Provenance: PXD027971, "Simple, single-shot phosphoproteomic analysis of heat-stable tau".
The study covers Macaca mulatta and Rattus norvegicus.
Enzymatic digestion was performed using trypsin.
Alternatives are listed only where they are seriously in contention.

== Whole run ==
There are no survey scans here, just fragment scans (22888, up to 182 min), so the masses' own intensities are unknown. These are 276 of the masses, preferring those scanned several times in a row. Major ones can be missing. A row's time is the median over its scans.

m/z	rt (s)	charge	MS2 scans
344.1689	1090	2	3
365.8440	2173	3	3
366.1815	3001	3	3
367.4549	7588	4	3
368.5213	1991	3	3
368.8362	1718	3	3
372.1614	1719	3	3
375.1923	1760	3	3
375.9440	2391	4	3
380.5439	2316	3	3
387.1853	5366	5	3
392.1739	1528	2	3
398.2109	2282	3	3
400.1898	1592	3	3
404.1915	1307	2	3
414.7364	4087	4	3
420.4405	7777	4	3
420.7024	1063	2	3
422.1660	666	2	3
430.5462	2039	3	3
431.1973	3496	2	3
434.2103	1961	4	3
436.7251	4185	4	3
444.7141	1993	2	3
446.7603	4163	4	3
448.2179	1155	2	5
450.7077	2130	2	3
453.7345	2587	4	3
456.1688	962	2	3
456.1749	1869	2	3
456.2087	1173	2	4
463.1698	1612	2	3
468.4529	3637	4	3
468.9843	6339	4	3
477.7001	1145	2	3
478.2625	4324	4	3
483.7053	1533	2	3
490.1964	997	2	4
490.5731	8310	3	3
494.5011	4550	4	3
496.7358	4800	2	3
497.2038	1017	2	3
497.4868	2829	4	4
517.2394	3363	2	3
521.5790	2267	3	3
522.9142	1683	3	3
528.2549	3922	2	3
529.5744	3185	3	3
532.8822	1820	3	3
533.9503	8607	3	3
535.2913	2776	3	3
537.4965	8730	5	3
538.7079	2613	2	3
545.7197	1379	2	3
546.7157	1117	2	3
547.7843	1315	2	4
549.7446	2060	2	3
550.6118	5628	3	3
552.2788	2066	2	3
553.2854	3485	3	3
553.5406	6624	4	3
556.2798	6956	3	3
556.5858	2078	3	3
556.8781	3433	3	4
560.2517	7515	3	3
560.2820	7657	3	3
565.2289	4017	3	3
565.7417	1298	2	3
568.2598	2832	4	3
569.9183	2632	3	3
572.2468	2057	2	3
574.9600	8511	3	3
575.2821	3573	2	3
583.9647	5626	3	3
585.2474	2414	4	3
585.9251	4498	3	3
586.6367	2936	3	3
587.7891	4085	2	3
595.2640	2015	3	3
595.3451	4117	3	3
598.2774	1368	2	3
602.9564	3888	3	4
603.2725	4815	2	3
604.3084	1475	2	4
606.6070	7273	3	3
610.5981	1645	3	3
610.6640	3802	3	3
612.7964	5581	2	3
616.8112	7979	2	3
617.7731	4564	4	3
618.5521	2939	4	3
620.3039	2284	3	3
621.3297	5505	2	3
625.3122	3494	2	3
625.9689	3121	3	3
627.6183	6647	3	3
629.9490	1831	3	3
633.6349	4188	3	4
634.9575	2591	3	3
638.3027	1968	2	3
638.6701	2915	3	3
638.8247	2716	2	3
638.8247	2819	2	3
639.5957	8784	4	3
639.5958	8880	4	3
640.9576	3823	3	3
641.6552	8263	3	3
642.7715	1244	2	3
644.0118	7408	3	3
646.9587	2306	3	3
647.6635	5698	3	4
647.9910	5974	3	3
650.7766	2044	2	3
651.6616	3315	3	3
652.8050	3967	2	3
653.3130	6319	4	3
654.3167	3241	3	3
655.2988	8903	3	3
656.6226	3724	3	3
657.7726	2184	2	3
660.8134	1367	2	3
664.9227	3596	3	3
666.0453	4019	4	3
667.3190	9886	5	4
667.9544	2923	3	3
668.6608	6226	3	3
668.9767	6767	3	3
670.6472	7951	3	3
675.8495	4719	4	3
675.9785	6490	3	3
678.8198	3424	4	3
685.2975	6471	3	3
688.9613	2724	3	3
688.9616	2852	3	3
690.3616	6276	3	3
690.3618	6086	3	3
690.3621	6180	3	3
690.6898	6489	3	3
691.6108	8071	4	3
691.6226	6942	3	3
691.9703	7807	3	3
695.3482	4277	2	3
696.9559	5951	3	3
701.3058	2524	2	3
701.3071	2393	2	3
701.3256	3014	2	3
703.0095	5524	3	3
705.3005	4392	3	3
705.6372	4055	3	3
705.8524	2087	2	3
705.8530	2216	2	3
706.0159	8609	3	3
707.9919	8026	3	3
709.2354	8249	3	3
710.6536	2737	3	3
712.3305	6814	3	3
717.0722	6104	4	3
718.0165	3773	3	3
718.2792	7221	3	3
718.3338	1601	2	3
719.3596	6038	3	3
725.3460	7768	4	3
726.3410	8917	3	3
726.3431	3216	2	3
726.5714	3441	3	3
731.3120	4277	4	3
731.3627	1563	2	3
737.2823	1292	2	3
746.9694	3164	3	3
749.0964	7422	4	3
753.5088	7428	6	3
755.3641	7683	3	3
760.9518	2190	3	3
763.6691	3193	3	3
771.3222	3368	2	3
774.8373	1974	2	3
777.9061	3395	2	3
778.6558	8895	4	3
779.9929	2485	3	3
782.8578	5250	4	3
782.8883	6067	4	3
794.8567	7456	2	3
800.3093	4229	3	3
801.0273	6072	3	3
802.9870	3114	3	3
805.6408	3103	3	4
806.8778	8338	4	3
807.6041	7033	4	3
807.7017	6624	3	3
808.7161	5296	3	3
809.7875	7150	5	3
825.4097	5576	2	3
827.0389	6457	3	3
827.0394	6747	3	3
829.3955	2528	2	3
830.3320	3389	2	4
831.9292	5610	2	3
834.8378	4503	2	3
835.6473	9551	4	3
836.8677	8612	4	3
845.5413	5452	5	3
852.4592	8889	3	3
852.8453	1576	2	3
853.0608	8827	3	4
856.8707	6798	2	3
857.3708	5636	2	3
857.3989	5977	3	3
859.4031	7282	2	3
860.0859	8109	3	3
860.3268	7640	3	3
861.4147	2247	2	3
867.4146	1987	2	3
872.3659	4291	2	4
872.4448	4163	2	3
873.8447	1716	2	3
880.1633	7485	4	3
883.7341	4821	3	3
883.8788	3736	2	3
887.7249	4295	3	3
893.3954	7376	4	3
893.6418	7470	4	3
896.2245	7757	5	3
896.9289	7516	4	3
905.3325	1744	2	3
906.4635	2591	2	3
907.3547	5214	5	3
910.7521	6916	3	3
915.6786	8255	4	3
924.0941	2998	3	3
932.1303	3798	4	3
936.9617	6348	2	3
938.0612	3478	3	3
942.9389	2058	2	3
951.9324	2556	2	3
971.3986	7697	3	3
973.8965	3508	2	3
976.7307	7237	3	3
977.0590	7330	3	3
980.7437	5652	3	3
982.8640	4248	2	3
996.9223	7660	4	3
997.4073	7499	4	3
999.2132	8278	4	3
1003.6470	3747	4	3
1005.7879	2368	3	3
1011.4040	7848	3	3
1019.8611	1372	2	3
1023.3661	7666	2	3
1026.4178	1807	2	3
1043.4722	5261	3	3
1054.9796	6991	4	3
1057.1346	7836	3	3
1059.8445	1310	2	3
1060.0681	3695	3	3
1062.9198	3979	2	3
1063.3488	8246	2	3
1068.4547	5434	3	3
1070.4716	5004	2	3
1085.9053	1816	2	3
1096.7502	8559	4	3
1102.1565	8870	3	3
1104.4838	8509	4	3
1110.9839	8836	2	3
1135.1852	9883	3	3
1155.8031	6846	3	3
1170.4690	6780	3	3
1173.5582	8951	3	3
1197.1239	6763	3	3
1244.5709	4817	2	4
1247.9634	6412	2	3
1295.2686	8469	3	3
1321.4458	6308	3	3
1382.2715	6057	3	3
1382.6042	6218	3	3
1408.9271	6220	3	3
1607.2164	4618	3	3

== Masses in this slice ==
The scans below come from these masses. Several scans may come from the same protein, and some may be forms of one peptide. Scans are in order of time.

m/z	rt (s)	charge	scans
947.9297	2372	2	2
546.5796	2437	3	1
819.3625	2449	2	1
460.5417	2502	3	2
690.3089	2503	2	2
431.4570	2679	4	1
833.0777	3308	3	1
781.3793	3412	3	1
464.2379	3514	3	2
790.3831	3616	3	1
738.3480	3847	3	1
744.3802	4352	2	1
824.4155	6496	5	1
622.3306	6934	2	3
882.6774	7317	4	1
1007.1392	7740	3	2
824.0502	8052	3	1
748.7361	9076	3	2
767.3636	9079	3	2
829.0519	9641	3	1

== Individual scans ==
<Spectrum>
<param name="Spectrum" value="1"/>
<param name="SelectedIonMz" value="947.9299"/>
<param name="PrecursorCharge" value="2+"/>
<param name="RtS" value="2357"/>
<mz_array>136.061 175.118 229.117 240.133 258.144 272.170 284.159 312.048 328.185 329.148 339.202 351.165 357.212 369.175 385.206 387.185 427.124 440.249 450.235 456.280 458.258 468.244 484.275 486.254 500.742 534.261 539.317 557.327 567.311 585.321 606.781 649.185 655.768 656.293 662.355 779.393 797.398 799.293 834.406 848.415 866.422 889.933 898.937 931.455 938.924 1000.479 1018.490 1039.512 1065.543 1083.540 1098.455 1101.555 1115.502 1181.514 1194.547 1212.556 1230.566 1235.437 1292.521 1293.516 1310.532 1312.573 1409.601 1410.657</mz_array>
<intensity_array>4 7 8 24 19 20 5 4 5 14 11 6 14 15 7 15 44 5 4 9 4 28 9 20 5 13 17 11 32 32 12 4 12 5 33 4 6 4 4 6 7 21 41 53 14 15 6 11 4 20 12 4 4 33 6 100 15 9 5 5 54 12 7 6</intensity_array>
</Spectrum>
Peak assignments:
175.118,y_1+
534.261,y_5+
662.355,y_6+
834.406,y_8+
931.455,y_9+
1098.455,y_10+
1310.532,y_12+
655.768,y_12++
1409.601,y_13+
258.144,b_2+
387.185,b_3+
486.254,b_4+
585.321,b_5+
797.398,b_7+
1000.479,y_10-H3PO4+
500.742,y_10-H3PO4++
1115.502,y_11-H3PO4+
1212.556,y_12-H3PO4+
1292.521,y_12-H2O+
1293.516,y_12-NH3+
606.781,y_12-H3PO4++
240.133,b_2-H2O+
369.175,b_3-H2O+
468.244,b_4-H2O+
567.311,b_5-H2O+
779.393,b_7-H2O+
866.422,b_8-H3PO4+
458.258,a_4+
557.327,a_5+
898.937,parent-H3PO4++
938.924,parent-H2O++
229.117,int. EV
328.185,int. EVV
339.202,int. KEV-H2O
357.212,int. KEV
456.280,int. KEVV
649.185,int. PDS(ph)PGD
Peptide call: EKEVVPDS(ph)PGDKGSTNR - 0.99
From: Microtubule-associated protein 1A (Map1a, P34926, Rattus norvegicus)

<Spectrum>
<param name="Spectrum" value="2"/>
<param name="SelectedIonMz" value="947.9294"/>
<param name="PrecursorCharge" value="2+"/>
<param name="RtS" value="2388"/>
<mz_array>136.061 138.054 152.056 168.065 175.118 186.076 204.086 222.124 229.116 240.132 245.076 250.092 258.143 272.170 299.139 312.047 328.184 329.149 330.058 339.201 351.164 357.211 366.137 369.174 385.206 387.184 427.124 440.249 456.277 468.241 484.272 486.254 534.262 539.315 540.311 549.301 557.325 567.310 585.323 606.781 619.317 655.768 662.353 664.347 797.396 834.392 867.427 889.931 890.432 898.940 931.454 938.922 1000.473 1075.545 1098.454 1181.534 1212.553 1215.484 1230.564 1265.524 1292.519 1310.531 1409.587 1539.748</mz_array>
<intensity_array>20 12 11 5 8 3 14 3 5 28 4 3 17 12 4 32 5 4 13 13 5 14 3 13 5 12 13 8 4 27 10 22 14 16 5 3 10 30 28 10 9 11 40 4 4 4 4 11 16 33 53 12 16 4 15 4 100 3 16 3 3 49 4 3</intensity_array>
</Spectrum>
Same precursor as scan 1. Shared peaks include that scan's y_5+, y_6+, y_8+, y_9+, y_10+, y_12+, y_12++ and y_13+.
Peak assignments:
175.118,y_1+
534.262,y_5+
662.353,y_6+
834.392,y_8+
931.454,y_9+
1098.454,y_10+
1310.531,y_12+
655.768,y_12++
1409.587,y_13+
258.143,b_2+
387.184,b_3+
486.254,b_4+
585.323,b_5+
797.396,b_7+
1000.473,y_10-H3PO4+
1212.553,y_12-H3PO4+
1292.519,y_12-H2O+
606.781,y_12-H3PO4++
1539.748,y_15-H3PO4+
240.132,b_2-H2O+
369.174,b_3-H2O+
468.241,b_4-H2O+
567.310,b_5-H2O+
1215.484,b_11-H2O+
557.325,a_5+
898.940,parent-H3PO4++
938.922,parent-H2O++
229.116,int. EV
328.184,int. EVV
339.201,int. KEV-H2O
357.211,int. KEV
456.277,int. KEVV
Peptide call: EKEVVPDS(ph)PGDKGSTNR - 0.99
From: Microtubule-associated protein 1A (Map1a, P34926, Rattus norvegicus)

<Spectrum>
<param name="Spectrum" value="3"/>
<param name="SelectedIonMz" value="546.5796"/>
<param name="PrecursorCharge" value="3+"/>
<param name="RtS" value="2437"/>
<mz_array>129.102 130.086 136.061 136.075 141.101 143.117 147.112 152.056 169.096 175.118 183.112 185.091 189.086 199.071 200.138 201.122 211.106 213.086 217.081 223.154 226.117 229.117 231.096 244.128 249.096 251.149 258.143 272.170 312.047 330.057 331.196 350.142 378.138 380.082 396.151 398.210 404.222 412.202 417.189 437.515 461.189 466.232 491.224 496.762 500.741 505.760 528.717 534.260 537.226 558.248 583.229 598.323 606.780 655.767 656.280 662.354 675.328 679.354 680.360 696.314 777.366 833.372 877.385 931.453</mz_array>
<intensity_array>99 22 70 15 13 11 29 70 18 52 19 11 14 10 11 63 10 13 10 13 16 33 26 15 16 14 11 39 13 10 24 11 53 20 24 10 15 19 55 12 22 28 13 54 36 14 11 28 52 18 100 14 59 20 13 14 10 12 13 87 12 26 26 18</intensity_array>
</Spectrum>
Relative to scan 2, this peptide measures about 257.13 Da lighter. Recurring here: scan 2's y_1+, y_5+, y_6+, y_9+ and y_12++.
Peak assignments:
175.118,y_1+
534.260,y_5+
662.354,y_6+
931.453,y_9+
466.232,y_9++
655.767,y_12++
437.515,y_12+++
229.117,b_2+
500.741,y_10-H3PO4++
558.248,y_11-H3PO4++
606.780,y_12-H3PO4++
211.106,b_2-H2O+
201.122,a_2+
380.082,int. PDS(ph)
Peptide call: EVVPDS(ph)PGDKGSTNR - 0.99
From: Microtubule-associated protein 1A (Map1a, P34926, Rattus norvegicus)

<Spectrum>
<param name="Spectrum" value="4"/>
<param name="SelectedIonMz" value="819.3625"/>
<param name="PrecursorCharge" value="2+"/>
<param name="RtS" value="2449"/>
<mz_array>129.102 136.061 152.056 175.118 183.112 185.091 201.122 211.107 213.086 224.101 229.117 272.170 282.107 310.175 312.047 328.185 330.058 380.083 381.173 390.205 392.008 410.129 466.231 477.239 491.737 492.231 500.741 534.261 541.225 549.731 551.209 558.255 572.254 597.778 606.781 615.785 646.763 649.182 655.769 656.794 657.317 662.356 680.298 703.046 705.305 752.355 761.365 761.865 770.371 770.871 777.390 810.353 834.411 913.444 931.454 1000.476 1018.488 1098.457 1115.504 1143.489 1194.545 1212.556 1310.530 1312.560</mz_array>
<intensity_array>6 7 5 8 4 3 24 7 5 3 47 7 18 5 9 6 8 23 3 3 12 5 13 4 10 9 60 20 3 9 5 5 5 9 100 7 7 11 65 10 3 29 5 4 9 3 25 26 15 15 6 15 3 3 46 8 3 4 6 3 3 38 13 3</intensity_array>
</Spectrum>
Same neutral mass as scan 3, at another charge and at about the same time. Shared peaks include scan 3's b_2+, y_1+, y_5+, y_6+, y_9+, y_9++ and y_12++.
Peak assignments:
175.118,y_1+
390.205,y_3+
477.239,y_4+
534.261,y_5+
662.356,y_6+
834.411,y_8+
931.454,y_9+
466.231,y_9++
1098.457,y_10+
549.731,y_10++
1310.530,y_12+
655.769,y_12++
705.305,y_13++
229.117,b_2+
328.185,b_3+
913.444,y_9-H2O+
1000.476,y_10-H3PO4+
500.741,y_10-H3PO4++
1115.504,y_11-H3PO4+
558.255,y_11-H3PO4++
1212.556,y_12-H3PO4+
606.781,y_12-H3PO4++
646.763,y_12-H2O++
211.107,b_2-H2O+
310.175,b_3-H2O+
201.122,a_2+
770.371,parent-H3PO4++
810.353,parent-H2O++
185.091,int. PD-CO
213.086,int. PD
380.083,int. PDS(ph)
649.182,int. PDS(ph)PGD
770.871,parent-H3PO4++ isotope
Peptide call: EVVPDS(ph)PGDKGSTNR - 0.99
From: Microtubule-associated protein 1A (Map1a, P34926, Rattus norvegicus)

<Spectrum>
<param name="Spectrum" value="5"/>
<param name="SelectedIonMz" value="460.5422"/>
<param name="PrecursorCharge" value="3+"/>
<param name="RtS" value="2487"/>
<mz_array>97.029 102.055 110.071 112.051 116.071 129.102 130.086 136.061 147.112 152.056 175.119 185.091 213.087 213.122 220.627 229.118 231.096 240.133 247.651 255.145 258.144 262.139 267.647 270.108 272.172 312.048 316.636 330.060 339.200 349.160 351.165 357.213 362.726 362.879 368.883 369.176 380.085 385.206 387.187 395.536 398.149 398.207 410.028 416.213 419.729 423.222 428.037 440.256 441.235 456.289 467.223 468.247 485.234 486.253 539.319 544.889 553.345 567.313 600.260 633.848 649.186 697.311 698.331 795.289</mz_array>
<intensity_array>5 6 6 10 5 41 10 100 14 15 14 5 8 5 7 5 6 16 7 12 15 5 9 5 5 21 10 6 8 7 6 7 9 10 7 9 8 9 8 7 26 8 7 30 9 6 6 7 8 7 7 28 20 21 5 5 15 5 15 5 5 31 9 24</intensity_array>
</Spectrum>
Compared with scan 2, this peptide measures about 515.24 Da lighter. Shared peaks include that scan's b_2+, b_3+ and b_4+. Shifted by that mass, divided by the ion's charge: scan 2's y_6+ to 147.112 (y_1+ here), y_9+ to 416.213 (y_4+ here), y_12+ to 795.289 (y_7+ here), y_12++ to 398.149 (y_7++ here).
Peak assignments:
147.112,y_1+
262.139,y_2+
416.213,y_4+
795.289,y_7+
398.149,y_7++
258.144,b_2+
387.187,b_3+
486.253,b_4+
129.102,y_1-H2O+
130.086,y_1-NH3+
485.234,y_5-H3PO4+
600.260,y_6-H3PO4+
697.311,y_7-H3PO4+
349.160,y_7-H3PO4++
240.133,b_2-H2O+
369.176,b_3-H2O+
185.091,b_3-H2O++
468.247,b_4-H2O+
567.313,b_5-H2O+
102.055,a_1+
270.108,int. PGD
339.200,int. KEV-H2O
357.213,int. KEV
380.085,int. PDS(ph)
649.186,int. PDS(ph)PGD
Peptide call: EKEVVPDS(ph)PGDK - 0.99
From: Microtubule-associated protein 1A (Map1a, P34926, Rattus norvegicus)

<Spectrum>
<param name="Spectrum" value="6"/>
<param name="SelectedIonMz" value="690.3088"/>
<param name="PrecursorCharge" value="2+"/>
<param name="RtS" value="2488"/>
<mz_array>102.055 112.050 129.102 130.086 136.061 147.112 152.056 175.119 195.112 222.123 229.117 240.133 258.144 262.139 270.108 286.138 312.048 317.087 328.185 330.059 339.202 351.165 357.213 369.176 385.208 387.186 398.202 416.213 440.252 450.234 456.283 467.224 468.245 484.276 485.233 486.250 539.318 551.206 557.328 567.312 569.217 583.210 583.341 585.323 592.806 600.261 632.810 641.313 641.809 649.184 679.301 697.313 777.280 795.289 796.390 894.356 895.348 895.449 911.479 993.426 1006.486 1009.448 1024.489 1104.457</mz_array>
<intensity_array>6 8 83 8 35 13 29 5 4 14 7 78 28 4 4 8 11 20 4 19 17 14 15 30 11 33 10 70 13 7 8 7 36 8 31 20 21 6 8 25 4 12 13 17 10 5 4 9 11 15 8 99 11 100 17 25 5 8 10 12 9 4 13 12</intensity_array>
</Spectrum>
The same neutral mass as scan 5, in a different charge state and at about the same time. Shared peaks include scan 5's b_2+, b_3+, b_4+, y_1+, y_2+, y_4+ and y_7+.
Peak assignments:
147.112,y_1+
262.139,y_2+
416.213,y_4+
583.210,y_5+
795.289,y_7+
894.356,y_8+
993.426,y_9+
258.144,b_2+
387.186,b_3+
486.250,b_4+
585.323,b_5+
129.102,y_1-H2O+
130.086,y_1-NH3+
398.202,y_4-H2O+
485.233,y_5-H3PO4+
600.261,y_6-H3PO4+
697.313,y_7-H3PO4+
777.280,y_7-H2O+
895.449,y_9-H3PO4+
1024.489,y_10-H3PO4+
1104.457,y_10-H2O+
240.133,b_2-H2O+
369.176,b_3-H2O+
468.245,b_4-H2O+
567.312,b_5-H2O+
102.055,a_1+
557.328,a_5+
641.313,parent-H3PO4++
229.117,int. EV
270.108,int. PGD
328.185,int. EVV
339.202,int. KEV-H2O
357.213,int. KEV
456.283,int. KEVV
649.184,int. PDS(ph)PGD
641.809,parent-H3PO4++ isotope
Peptide call: EKEVVPDS(ph)PGDK - 0.99
From: Microtubule-associated protein 1A (Map1a, P34926, Rattus norvegicus)

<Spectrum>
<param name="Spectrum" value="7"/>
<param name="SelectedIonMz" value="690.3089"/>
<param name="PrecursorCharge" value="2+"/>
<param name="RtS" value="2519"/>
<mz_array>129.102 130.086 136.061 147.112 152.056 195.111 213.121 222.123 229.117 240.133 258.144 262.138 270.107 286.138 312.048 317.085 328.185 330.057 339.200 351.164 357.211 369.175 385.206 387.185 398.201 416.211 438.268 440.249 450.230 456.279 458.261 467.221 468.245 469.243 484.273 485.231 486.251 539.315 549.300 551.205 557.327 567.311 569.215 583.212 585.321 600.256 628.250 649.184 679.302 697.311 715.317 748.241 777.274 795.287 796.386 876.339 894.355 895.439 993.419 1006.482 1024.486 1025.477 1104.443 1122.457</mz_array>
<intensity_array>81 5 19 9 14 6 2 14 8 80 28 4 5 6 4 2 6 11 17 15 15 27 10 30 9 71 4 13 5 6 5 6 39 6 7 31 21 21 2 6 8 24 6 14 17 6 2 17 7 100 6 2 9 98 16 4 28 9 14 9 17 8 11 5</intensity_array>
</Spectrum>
Same precursor as scan 6. Recurring here: scan 6's b_5+, y_1+, y_2+, y_4+, y_5+, y_7+, y_8+ and y_9+.
Peak assignments:
147.112,y_1+
262.138,y_2+
416.211,y_4+
583.212,y_5+
795.287,y_7+
894.355,y_8+
993.419,y_9+
1122.457,y_10+
258.144,b_2+
387.185,b_3+
486.251,b_4+
585.321,b_5+
129.102,y_1-H2O+
130.086,y_1-NH3+
398.201,y_4-H2O+
485.231,y_5-H3PO4+
600.256,y_6-H3PO4+
697.311,y_7-H3PO4+
777.274,y_7-H2O+
796.386,y_8-H3PO4+
876.339,y_8-H2O+
895.439,y_9-H3PO4+
1024.486,y_10-H3PO4+
240.133,b_2-H2O+
369.175,b_3-H2O+
468.245,b_4-H2O+
567.311,b_5-H2O+
458.261,a_4+
557.327,a_5+
229.117,int. EV
270.107,int. PGD
328.185,int. EVV
339.200,int. KEV-H2O
357.211,int. KEV
456.279,int. KEVV
649.184,int. PDS(ph)PGD
Peptide call: EKEVVPDS(ph)PGDK - 0.99
From: Microtubule-associated protein 1A (Map1a, P34926, Rattus norvegicus)

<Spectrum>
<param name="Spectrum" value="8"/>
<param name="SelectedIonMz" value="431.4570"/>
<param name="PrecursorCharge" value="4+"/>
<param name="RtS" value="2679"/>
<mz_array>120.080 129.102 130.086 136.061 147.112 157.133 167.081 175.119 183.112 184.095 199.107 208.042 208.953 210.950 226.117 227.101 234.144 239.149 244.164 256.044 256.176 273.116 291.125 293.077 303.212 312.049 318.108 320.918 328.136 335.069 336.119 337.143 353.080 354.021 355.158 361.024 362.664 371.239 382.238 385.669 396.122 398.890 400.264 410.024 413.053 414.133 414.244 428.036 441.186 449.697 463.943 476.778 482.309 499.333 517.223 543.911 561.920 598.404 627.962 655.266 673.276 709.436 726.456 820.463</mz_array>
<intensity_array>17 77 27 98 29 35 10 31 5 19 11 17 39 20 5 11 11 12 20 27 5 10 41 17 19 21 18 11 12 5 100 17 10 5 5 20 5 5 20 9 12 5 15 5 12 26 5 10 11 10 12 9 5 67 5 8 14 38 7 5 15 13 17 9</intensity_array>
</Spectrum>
Peak assignments:
147.112,y_1+
244.164,y_2+
400.264,y_3+
499.333,y_4+
598.404,y_5+
726.456,y_6+
476.778,y_8++
517.223,b_5+
129.102,y_1-H2O+
130.086,y_1-NH3+
482.309,y_4-NH3+
709.436,y_6-NH3+
673.276,b_7-H3PO4+
337.143,b_7-H3PO4++
385.669,b_8-H3PO4++
355.158,int. PEQ
Peptide call: ANHHGSS(ph)PEQVVRPK - 0.55; else ANHHGS(ph)SPEQVVRPK - 0.40
Too few site-determining ions to place the modification firmly.
From: E3 ubiquitin-protein ligase Praja-2 (Pja2, Q63364, Rattus norvegicus)

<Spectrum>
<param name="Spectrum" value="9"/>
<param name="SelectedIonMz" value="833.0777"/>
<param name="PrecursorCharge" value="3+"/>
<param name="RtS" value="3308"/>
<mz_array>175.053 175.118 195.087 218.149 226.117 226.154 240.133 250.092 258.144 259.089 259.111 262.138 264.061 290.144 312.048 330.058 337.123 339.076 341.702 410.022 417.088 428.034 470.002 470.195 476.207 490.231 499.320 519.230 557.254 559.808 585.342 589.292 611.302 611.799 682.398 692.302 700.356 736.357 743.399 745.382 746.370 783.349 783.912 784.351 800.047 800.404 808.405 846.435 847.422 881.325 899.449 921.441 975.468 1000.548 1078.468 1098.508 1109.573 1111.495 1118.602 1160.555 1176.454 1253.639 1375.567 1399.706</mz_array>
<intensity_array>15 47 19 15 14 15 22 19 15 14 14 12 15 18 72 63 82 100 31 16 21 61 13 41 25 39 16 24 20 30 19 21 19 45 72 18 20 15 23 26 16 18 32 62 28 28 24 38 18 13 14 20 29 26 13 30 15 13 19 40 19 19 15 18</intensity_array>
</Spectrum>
Peak assignments:
175.118,y_1+
585.342,y_5+
682.398,y_6+
341.702,y_6++
1118.602,y_11+
559.808,y_11++
499.320,b_5+
1000.548,b_10+
692.302,y_13-NH3++
1399.706,y_14-H3PO4+
700.356,y_14-H3PO4++
800.404,parent-H3PO4+++
Peptide call: KSLAVSSAQQPDS(ph)PGGPQPPGQKR - 0.90
From: Intracellular hyaluronan-binding protein 4 (Habp4, A1L1K8, Rattus norvegicus)

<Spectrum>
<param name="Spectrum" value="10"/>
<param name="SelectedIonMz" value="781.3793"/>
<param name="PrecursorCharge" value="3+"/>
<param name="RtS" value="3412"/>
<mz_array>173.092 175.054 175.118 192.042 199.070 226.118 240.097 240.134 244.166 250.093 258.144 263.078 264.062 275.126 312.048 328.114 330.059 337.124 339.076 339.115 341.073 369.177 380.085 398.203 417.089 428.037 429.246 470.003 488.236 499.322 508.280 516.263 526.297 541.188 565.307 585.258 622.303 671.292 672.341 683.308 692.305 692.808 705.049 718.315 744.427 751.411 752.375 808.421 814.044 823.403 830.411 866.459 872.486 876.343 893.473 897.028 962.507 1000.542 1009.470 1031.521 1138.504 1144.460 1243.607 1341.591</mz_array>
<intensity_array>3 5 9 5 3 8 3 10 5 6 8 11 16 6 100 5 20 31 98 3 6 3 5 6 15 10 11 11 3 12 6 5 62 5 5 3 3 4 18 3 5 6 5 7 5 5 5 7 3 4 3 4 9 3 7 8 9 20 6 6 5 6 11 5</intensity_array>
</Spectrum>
Peak assignments:
429.246,y_4+
526.297,y_5+
751.411,y_7+
962.507,y_10+
1341.591,y_13+
671.292,y_13++
499.322,b_5+
744.427,b_8+
872.486,b_9+
1000.542,b_10+
258.144,y_2-NH3+
1031.521,y_11-H3PO4+
516.263,y_11-H3PO4++
1243.607,y_13-H3PO4+
622.303,y_13-H3PO4++
380.085,int. PDS(ph)
Peptide call: KSLAVSSAQQPDS(ph)PGGPQPPGQK picked at isotope +1 - 0.90
From: Intracellular hyaluronan-binding protein 4 (Habp4, A1L1K8, Rattus norvegicus)

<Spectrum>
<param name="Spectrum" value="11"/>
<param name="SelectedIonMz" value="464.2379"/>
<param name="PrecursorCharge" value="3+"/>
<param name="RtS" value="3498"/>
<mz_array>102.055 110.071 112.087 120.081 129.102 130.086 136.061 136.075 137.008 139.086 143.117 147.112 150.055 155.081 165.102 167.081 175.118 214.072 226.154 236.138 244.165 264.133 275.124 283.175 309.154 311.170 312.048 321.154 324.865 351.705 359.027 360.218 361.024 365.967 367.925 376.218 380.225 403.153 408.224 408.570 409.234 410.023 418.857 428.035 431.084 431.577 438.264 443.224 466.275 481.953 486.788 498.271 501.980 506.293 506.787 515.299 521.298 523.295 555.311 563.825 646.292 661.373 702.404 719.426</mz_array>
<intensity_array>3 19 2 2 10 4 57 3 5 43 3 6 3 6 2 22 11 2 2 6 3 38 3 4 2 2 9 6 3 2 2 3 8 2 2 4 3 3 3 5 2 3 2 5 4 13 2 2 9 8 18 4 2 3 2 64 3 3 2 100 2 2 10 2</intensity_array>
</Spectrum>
Peak assignments:
175.118,y_1+
466.275,y_4+
719.426,y_6+
360.218,y_6++
438.264,y_8++
486.788,y_9++
515.299,y_10++
563.825,y_11++
376.218,y_11+++
408.570,y_12+++
702.404,y_6-NH3+
351.705,y_6-NH3++
506.787,y_10-NH3++
555.311,y_11-NH3++
167.081,b_2-H3PO4+
264.133,b_3-H3PO4+
321.154,b_4-H3PO4+
431.577,parent-H3PO4+++
155.081,int. PG
309.154,int. PGPG
311.170,int. GPGV
408.224,int. PGPGV
112.087,imm R-NH3
Peptide call: S(ph)PPGPGVPRPPPR - 0.99
From: Transmembrane protein 163 (Tmem163, A9CMA6, Rattus norvegicus)

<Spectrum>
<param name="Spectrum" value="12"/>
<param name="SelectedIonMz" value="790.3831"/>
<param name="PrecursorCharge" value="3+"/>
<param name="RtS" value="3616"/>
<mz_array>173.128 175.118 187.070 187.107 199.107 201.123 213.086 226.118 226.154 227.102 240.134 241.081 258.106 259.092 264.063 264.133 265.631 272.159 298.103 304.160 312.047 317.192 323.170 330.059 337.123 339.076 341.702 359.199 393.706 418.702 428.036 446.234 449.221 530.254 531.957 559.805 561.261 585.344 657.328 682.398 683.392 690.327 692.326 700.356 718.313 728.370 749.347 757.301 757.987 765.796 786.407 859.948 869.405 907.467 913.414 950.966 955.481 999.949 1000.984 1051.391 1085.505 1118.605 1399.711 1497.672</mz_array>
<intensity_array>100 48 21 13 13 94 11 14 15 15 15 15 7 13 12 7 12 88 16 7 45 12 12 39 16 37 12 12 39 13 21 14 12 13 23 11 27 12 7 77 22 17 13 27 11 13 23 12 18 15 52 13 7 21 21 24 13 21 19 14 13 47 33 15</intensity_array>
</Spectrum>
Relative to scan 9, the neutral mass is about 128.08 Da lighter. The peaks in common include that scan's y_1+, y_5+, y_6+, y_6++, y_11+ and y_11++.
Peak assignments:
175.118,y_1+
585.344,y_5+
682.398,y_6+
341.702,y_6++
1118.605,y_11+
559.805,y_11++
1497.672,y_14+
749.347,y_14++
999.949,y_19++
201.123,b_2+
272.159,b_3+
1399.711,y_14-H3PO4+
700.356,y_14-H3PO4++
950.966,y_19-H3PO4++
173.128,a_2+
187.107,int. VS
213.086,int. PD
226.118,int. QP
323.170,int. PQP
Peptide call: SLAVSSAQQPDS(ph)PGGPQPPGQKR - 0.90
From: Intracellular hyaluronan-binding protein 4 (Habp4, A1L1K8, Rattus norvegicus)

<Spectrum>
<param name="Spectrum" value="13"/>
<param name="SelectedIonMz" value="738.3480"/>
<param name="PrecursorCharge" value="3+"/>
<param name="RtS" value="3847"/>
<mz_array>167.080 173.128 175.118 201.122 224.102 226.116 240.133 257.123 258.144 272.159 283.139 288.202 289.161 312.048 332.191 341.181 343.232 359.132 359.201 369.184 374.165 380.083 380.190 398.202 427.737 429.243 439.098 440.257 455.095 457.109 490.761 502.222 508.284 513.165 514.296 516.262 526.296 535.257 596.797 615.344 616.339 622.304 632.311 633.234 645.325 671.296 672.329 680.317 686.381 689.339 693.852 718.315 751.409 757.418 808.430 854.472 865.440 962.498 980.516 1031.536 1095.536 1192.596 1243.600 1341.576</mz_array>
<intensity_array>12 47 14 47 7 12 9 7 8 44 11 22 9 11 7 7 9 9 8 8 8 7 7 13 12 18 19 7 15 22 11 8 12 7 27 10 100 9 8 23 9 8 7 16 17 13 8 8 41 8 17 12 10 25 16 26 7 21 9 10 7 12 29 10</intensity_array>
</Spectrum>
Against scan 12, this peptide measures about 156.11 Da lighter. Recurring here: scan 12's b_2+ and b_3+. Moved by the same mass, divided by the ion's charge: scan 12's y_5+ to 429.243 (y_4+ here), y_6+ to 526.296 (y_5+ here), y_11+ to 962.498 (y_10+ here), y_14+ to 1341.576 (y_13+ here), y_14++ to 671.296 (y_13++ here).
Peak assignments:
332.191,y_3+
429.243,y_4+
526.296,y_5+
751.409,y_7+
808.430,y_8+
865.440,y_9+
962.498,y_10+
1341.576,y_13+
671.296,y_13++
201.122,b_2+
272.159,b_3+
258.144,y_2-NH3+
516.262,y_11-H3PO4++
1243.600,y_13-H3PO4+
622.304,y_13-H3PO4++
173.128,a_2+
226.116,int. QP
257.123,int. QQ
283.139,int. GPQ
374.165,int. SSAQ
380.083,int. PDS(ph)
380.190,int. GPQP
Peptide call: SLAVSSAQQPDS(ph)PGGPQPPGQK - 0.99
From: Intracellular hyaluronan-binding protein 4 (Habp4, A1L1K8, Rattus norvegicus)

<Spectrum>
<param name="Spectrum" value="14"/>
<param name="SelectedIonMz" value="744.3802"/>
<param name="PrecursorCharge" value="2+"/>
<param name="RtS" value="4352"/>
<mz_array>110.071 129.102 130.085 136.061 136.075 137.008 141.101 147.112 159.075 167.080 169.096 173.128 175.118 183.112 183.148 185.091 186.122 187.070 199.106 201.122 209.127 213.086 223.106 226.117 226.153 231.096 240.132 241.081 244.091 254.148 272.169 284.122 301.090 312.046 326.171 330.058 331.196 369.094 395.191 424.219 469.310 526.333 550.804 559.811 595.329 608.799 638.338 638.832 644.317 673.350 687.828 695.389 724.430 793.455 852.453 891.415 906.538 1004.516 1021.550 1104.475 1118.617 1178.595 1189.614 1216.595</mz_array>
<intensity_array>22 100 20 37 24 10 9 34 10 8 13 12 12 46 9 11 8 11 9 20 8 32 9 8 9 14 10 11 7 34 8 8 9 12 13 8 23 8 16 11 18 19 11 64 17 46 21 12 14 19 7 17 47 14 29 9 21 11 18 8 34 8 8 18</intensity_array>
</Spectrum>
Peak assignments:
147.112,y_1+
469.310,y_4+
526.333,y_5+
724.430,y_7+
1004.516,y_9+
1216.595,y_11+
608.799,y_11++
644.317,y_12++
687.828,y_13++
201.122,b_2+
129.102,y_1-H2O+
130.085,y_1-NH3+
793.455,y_8-H3PO4+
906.538,y_9-H3PO4+
1118.617,y_11-H3PO4+
559.811,y_11-H3PO4++
595.329,y_12-H3PO4++
183.112,b_2-H2O+
254.148,b_3-H2O+
173.128,a_2+
695.389,parent-H3PO4++
141.101,int. AP-CO
159.075,int. SA
169.096,int. AP
185.091,int. PD-CO
199.106,int. PT
213.086,int. PD
226.153,int. PK
284.122,int. APD
326.171,int. PDL
Peptide call: LSAPDLS(ph)PTGPPKK - 0.99
From: Sorbin and SH3 domain containing 2 (Sorbs2, A0A8I6ABV1, Rattus norvegicus)

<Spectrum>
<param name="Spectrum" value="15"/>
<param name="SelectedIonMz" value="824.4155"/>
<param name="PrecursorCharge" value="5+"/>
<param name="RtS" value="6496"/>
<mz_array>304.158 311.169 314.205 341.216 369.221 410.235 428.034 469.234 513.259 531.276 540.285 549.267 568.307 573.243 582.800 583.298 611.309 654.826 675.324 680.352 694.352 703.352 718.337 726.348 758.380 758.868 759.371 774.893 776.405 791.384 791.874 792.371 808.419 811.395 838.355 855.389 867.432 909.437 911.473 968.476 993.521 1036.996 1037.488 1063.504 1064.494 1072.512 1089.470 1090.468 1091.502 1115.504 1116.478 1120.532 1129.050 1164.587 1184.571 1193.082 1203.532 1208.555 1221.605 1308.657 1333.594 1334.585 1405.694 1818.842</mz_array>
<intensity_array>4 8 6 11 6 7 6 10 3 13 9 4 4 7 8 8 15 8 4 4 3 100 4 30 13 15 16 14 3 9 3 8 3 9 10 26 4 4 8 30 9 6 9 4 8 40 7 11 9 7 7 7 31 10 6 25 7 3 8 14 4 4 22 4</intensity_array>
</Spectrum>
Peak assignments:
304.158,y_2+
540.285,y_4+
726.348,y_6+
855.389,y_7+
968.476,y_8+
1164.587,y_10+
582.800,y_10++
1221.605,y_11+
611.309,y_11++
1308.657,y_12+
654.826,y_12++
1405.694,y_13+
703.352,y_13++
469.234,y_13+++
867.432,y_16++
1037.488,y_30+++
573.243,b_6+
911.473,b_9+
909.437,b_18++
1036.996,b_21++
1072.512,b_22++
1129.050,b_23++
1193.082,b_24++
838.355,y_7-NH3+
694.352,y_13-H2O++
758.380,y_14-H2O++
758.868,y_14-NH3++
531.276,b_11-H2O++
675.324,b_14-NH3++
1063.504,b_22-H2O++
1120.532,b_23-NH3++
1184.571,b_24-NH3++
341.216,int. IQV
568.307,int. PSAAIQ
583.298,y_10++ isotope
759.371,y_14-NH3++ isotope
Peptide call: DTGLGEKPLPADATEQGHPSAAIQVTQPSGPVLEGEHVER - 0.90
From: Microtubule-associated protein 1A (Map1a, P34926, Rattus norvegicus)

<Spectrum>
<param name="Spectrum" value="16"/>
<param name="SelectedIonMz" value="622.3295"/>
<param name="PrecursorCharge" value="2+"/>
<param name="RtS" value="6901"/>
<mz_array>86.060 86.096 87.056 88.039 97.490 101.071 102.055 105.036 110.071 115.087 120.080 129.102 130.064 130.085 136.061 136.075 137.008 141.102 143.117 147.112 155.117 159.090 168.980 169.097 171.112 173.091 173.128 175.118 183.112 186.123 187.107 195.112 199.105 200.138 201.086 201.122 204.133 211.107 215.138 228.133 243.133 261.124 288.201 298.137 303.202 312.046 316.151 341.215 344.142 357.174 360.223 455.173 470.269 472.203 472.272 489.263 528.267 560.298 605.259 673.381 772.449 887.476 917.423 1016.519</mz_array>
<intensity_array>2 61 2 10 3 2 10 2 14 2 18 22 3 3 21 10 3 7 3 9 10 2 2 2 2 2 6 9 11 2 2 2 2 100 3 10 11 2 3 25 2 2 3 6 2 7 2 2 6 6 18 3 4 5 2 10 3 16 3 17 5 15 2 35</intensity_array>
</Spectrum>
Peak assignments:
147.112,y_1+
204.133,y_2+
303.202,y_3+
360.223,y_4+
489.263,y_5+
560.298,y_6+
673.381,y_7+
772.449,y_8+
887.476,y_9+
1016.519,y_10+
228.133,b_2+
357.174,b_3+
472.203,b_4+
129.102,y_1-H2O+
130.085,y_1-NH3+
186.123,y_2-H2O+
187.107,y_2-NH3+
211.107,b_2-NH3+
455.173,b_4-NH3+
87.056,a_1+
200.138,a_2+
173.091,int. AQ(deam)-CO
201.086,int. AQ(deam)
215.138,int. IE-CO
243.133,int. IE
344.142,int. EDV
86.096,imm L/I
88.039,imm D
102.055,imm E
Peptide call: NIEDVIAQ(deam)GVGK - 0.99
From: Large ribosomal subunit protein P2 (Rplp2, P02401, Rattus norvegicus)

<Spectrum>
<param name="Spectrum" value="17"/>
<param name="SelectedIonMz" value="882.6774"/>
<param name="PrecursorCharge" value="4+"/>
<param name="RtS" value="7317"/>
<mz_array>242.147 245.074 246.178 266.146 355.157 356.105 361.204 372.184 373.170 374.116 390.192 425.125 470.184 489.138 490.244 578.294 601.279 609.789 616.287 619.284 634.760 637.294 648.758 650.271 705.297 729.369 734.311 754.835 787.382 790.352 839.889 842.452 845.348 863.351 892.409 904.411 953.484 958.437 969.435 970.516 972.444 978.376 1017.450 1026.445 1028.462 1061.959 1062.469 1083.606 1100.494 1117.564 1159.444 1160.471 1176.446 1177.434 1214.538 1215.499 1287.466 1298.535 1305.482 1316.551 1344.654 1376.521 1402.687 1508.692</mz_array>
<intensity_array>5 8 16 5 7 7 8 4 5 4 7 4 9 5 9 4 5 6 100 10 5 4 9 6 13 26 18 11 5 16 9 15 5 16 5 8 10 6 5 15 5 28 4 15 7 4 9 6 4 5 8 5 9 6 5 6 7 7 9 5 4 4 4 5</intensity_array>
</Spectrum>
Peak assignments:
390.192,y_3+
616.287,y_5+
729.369,y_6+
842.452,y_7+
970.516,y_8+
1083.606,y_9+
1344.654,y_11+
1100.494,b_10+
1215.499,b_11+
1316.551,b_12+
892.409,b_17++
372.184,y_3-H2O+
373.170,y_3-NH3+
953.484,y_8-NH3+
578.294,b_6-H3PO4+
1298.535,b_12-H2O+
609.789,b_12-H3PO4++
650.271,b_12-NH3++
1214.538,b_24-NH3++
242.147,int. IAG
355.157,int. PEQ
470.184,int. PEQD
Peptide call: GPPTRS(ph)PQAQDTPVSIAGGQTGC(cam)TIQLLPEQDK - 0.80; else GPPT(ph)RSPQAQDTPVSIAGGQTGC(cam)TIQLLPEQDK - 0.10
Too few site-determining ions to place the modification firmly.
From: a variant or close relative of Microtubule-associated protein 1A (Map1a, P34926, Rattus norvegicus)

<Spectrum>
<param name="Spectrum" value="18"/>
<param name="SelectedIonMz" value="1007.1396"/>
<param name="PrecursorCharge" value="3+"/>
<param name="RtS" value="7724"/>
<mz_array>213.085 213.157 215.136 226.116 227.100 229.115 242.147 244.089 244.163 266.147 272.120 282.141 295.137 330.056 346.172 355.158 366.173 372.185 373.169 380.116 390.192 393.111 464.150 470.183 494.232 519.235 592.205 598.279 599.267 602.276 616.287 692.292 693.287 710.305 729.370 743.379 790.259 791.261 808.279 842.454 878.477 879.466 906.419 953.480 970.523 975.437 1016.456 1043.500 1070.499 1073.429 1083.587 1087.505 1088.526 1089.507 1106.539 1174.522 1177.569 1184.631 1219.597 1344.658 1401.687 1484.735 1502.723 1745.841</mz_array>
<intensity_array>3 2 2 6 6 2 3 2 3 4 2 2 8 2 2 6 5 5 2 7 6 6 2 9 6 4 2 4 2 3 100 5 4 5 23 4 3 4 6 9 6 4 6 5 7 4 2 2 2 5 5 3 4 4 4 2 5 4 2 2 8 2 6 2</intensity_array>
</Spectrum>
Peak assignments:
390.192,y_3+
519.235,y_4+
616.287,y_5+
729.370,y_6+
842.454,y_7+
970.523,y_8+
1083.587,y_9+
1184.631,y_10+
1344.658,y_11+
1401.687,y_12+
1502.723,y_13+
393.111,b_3+
464.150,b_4+
592.205,b_5+
808.279,b_7+
372.185,y_3-H2O+
373.169,y_3-NH3+
598.279,y_5-H2O+
599.267,y_5-NH3+
953.480,y_8-NH3+
1484.735,y_13-H2O+
295.137,b_3-H3PO4+
366.173,b_4-H3PO4+
494.232,b_5-H3PO4+
710.305,b_7-H3PO4+
790.259,b_7-H2O+
791.261,b_7-NH3+
906.419,b_9-H3PO4+
1073.429,b_10-H2O+
1106.539,b_11-H3PO4+
1177.569,b_12-H3PO4+
215.136,int. TI
226.116,int. PQ
227.100,int. PE
242.147,int. IQ
244.089,int. QD
355.158,int. PEQ
470.183,int. PEQD
Peptide call: S(ph)PQAQDTPVSIAGGQTGC(cam)TIQLLPEQDK - 0.99
From: a variant or close relative of Microtubule-associated protein 1A (Map1a, P34926, Rattus norvegicus)

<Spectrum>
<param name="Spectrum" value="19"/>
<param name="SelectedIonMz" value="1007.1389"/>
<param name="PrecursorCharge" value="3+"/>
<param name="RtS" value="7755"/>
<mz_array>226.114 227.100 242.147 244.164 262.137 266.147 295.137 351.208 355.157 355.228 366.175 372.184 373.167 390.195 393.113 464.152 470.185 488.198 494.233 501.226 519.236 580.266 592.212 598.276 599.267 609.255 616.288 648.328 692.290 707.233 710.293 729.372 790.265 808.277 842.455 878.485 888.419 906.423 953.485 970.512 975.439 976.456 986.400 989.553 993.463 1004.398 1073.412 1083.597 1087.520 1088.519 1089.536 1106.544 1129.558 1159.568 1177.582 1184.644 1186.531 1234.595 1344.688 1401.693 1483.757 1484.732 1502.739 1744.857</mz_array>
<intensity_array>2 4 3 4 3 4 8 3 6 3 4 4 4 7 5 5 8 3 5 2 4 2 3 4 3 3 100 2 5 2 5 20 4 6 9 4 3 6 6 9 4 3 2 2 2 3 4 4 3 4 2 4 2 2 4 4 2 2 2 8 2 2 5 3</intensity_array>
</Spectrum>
The same precursor as scan 18. Shared peaks include that scan's y_5+, y_6+, y_7+, y_8+, y_9+, y_10+, y_12+ and y_13+.
Peak assignments:
262.137,y_2+
390.195,y_3+
519.236,y_4+
616.288,y_5+
729.372,y_6+
842.455,y_7+
970.512,y_8+
1083.597,y_9+
1184.644,y_10+
1401.693,y_12+
1502.739,y_13+
393.113,b_3+
464.152,b_4+
592.212,b_5+
707.233,b_6+
808.277,b_7+
1004.398,b_9+
372.184,y_3-H2O+
373.167,y_3-NH3+
501.226,y_4-H2O+
598.276,y_5-H2O+
599.267,y_5-NH3+
953.485,y_8-NH3+
1484.732,y_13-H2O+
295.137,b_3-H3PO4+
366.175,b_4-H3PO4+
494.233,b_5-H3PO4+
609.255,b_6-H3PO4+
790.265,b_7-H2O+
906.423,b_9-H3PO4+
993.463,b_10-H3PO4+
1073.412,b_10-H2O+
1106.544,b_11-H3PO4+
1177.582,b_12-H3PO4+
1234.595,b_13-H3PO4+
227.100,int. PE
242.147,int. IQ
355.157,int. PEQ
355.228,int. IQL
470.185,int. PEQD
Peptide call: S(ph)PQAQDTPVSIAGGQTGC(cam)TIQLLPEQDK - 0.99
From: a variant or close relative of Microtubule-associated protein 1A (Map1a, P34926, Rattus norvegicus)

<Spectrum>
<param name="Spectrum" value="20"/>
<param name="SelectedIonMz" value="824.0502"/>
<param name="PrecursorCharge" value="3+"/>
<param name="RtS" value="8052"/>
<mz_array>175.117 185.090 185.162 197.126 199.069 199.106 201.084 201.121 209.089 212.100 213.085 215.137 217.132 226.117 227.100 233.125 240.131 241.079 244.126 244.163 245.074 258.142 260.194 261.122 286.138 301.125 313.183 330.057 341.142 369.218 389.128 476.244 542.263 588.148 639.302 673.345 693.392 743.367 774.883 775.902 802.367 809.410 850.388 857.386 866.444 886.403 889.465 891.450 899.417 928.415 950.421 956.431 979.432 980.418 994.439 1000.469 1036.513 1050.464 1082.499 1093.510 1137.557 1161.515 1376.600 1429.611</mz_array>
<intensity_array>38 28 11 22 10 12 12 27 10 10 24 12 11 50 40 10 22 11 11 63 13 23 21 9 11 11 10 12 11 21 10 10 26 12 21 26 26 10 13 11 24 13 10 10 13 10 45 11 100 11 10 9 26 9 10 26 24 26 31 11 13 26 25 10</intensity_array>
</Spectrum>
Peak assignments:
175.117,y_1+
476.244,y_4+
639.302,y_5+
802.367,y_6+
899.417,y_7+
1000.469,y_8+
1429.611,y_12+
928.415,y_16++
389.128,b_4+
857.386,b_8+
Peptide call: ADSDILQNALAENDTPYYDVSR - 0.99
From: VIP peptides (Vip, P01283, Rattus norvegicus)

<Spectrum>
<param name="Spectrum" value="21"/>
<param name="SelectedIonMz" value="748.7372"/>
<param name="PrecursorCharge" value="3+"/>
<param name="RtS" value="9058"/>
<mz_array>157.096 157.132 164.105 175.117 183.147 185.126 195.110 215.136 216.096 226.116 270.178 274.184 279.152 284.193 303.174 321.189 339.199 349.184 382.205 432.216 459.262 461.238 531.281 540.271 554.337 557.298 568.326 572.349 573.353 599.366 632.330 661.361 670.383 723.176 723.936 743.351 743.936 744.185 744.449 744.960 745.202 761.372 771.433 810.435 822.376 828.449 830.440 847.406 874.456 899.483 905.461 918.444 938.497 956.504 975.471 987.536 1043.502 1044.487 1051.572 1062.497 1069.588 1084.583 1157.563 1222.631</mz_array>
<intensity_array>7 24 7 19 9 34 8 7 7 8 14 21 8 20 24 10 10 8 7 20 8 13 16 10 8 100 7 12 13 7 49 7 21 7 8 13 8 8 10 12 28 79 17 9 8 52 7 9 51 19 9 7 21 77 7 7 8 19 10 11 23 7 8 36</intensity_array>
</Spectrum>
Peak assignments:
175.117,y_1+
274.184,y_2+
557.298,y_5+
279.152,y_5++
670.383,y_6+
771.433,y_7+
828.449,y_8+
899.483,y_9+
956.504,y_10+
1069.588,y_11+
185.126,b_2+
284.193,b_3+
847.406,b_8+
918.444,b_9+
975.471,b_10+
1062.497,b_11+
540.271,y_5-NH3+
810.435,y_8-H2O+
938.497,y_10-H2O+
1051.572,y_11-H2O+
1044.487,b_11-H2O+
1157.563,b_12-H2O+
157.132,a_2+
215.136,int. TL
216.096,int. AGS
Peptide call: AIVFETGEAGSILGAGTLPGEVR - 0.99
From: a variant or close relative of Microtubule-associated protein 1A (Map1a, P34926, Rattus norvegicus)

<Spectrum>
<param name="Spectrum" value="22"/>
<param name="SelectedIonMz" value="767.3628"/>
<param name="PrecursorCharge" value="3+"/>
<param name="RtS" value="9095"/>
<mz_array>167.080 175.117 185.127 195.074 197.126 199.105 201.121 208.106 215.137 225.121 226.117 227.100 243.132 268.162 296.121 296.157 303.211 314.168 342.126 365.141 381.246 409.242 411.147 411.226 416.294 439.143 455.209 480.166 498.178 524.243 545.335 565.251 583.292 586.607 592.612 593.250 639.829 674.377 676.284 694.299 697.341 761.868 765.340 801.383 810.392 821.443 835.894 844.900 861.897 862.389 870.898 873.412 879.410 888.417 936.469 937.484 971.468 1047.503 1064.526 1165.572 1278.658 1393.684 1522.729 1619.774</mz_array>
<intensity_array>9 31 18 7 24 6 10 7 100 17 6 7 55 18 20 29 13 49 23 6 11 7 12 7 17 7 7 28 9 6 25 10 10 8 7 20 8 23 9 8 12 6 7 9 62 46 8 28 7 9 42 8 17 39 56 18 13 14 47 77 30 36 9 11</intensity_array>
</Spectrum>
Peak assignments:
175.117,y_1+
303.211,y_2+
416.294,y_3+
545.335,y_4+
674.377,y_5+
821.443,y_6+
411.226,y_6++
936.469,y_7+
1064.526,y_8+
1165.572,y_9+
583.292,y_9++
1278.658,y_10+
639.829,y_10++
1393.684,y_11+
697.341,y_11++
1522.729,y_12+
761.868,y_12++
1619.774,y_13+
810.392,y_13++
243.132,b_2+
314.168,b_3+
1047.503,y_8-NH3+
801.383,y_13-H2O++
844.900,y_14-H3PO4++
888.417,y_15-H3PO4++
225.121,b_2-H2O+
296.157,b_3-H2O+
409.242,b_4-H2O+
215.137,a_2+
185.127,int. LA
199.105,int. PE-CO
201.121,int. LS
227.100,int. PE
342.126,int. PED
455.209,int. PEDL
Peptide call: ELALSS(ph)PEDLTQDFEELKR - 0.98
From: Microtubule-associated protein 1A (Map1a, P34926, Rattus norvegicus)

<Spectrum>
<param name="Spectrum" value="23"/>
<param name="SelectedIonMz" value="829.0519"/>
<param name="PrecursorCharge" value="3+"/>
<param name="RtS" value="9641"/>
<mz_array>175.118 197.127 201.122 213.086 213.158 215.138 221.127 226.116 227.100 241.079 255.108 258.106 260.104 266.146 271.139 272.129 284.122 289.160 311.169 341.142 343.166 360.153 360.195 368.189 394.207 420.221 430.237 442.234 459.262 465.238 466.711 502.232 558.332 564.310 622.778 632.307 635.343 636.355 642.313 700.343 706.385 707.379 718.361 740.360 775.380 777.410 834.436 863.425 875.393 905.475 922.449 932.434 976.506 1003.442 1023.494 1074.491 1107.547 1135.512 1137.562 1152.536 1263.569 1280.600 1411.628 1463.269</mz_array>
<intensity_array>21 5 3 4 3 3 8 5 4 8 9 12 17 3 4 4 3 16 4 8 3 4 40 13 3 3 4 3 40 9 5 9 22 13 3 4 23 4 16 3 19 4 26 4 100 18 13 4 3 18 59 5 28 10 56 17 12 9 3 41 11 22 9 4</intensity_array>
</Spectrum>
Peak assignments:
175.118,y_1+
289.160,y_2+
360.195,y_3+
459.262,y_4+
558.332,y_5+
718.361,y_6+
775.380,y_7+
922.449,y_8+
1023.494,y_9+
1152.536,y_10+
1280.600,y_11+
1411.628,y_12+
875.393,b_10+
1003.442,b_12+
1074.491,b_13+
272.129,y_2-NH3+
343.166,y_3-NH3+
442.234,y_4-NH3+
1135.512,y_10-NH3+
1263.569,y_11-NH3+
368.189,b_5-H3PO4+
465.238,b_6-H3PO4+
564.310,b_7-H3PO4+
635.343,b_8-H3PO4+
706.385,b_9-H3PO4+
777.410,b_10-H3PO4+
834.436,b_11-H3PO4+
905.475,b_12-H3PO4+
976.506,b_13-H3PO4+
1107.547,b_14-H3PO4+
197.127,int. PV
258.106,int. QE
260.104,int. MQ
271.139,int. AAAG
Peptide call: GALGS(ph)PVAAAGAAMQETFGC(cam)VVANR - 0.99
From: Intracellular hyaluronan-binding protein 4 (Habp4, A1L1K8, Rattus norvegicus)

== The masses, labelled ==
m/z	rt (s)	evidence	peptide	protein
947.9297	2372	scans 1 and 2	EKEVVPDS(ph)PGDKGSTNR	Map1a
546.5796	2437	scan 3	EVVPDS(ph)PGDKGSTNR	Map1a
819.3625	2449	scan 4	EVVPDS(ph)PGDKGSTNR	Map1a
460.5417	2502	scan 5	EKEVVPDS(ph)PGDK	Map1a
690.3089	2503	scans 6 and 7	EKEVVPDS(ph)PGDK	Map1a
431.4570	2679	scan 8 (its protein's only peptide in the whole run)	ANHHGSS(ph)PEQVVRPK (site uncertain)	Pja2 (rests on one peptide)
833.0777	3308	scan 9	KSLAVSSAQQPDS(ph)PGGPQPPGQKR	Habp4
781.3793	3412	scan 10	KSLAVSSAQQPDS(ph)PGGPQPPGQK picked at isotope +1	Habp4
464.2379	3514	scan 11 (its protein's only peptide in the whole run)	S(ph)PPGPGVPRPPPR	Tmem163 (rests on one peptide)
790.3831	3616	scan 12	SLAVSSAQQPDS(ph)PGGPQPPGQKR	Habp4
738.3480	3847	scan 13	SLAVSSAQQPDS(ph)PGGPQPPGQK	Habp4
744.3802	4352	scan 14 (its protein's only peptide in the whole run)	LSAPDLS(ph)PTGPPKK	Sorbs2 (rests on one peptide)
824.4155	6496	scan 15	DTGLGEKPLPADATEQGHPSAAIQVTQPSGPVLEGEHVER	Map1a
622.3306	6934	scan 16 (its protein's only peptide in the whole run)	NIEDVIAQ(deam)GVGK	Rplp2 (rests on one peptide)
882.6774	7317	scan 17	GPPTRS(ph)PQAQDTPVSIAGGQTGC(cam)TIQLLPEQDK (site uncertain)	a variant or close relative of Map1a
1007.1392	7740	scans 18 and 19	S(ph)PQAQDTPVSIAGGQTGC(cam)TIQLLPEQDK	a variant or close relative of Map1a
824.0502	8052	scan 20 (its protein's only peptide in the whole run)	ADSDILQNALAENDTPYYDVSR	Vip (rests on one peptide)
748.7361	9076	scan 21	AIVFETGEAGSILGAGTLPGEVR	a variant or close relative of Map1a
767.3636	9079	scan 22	ELALSS(ph)PEDLTQDFEELKR	Map1a
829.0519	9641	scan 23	GALGS(ph)PVAAAGAAMQETFGC(cam)VVANR	Habp4

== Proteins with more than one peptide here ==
- Scans 1, 2, 3, 4, 5, 6, 7, 15, 17, 18, 19, 21 and 22: 8 peptides of Microtubule-associated protein 1A (Map1a, P34926, Rattus norvegicus) or of its close relatives.
- Scans 9, 10, 12, 13 and 23: 5 peptides of Intracellular hyaluronan-binding protein 4 (Habp4, A1L1K8, Rattus norvegicus). These scans cover residues 3-27 and 96-119 of its 411 residues.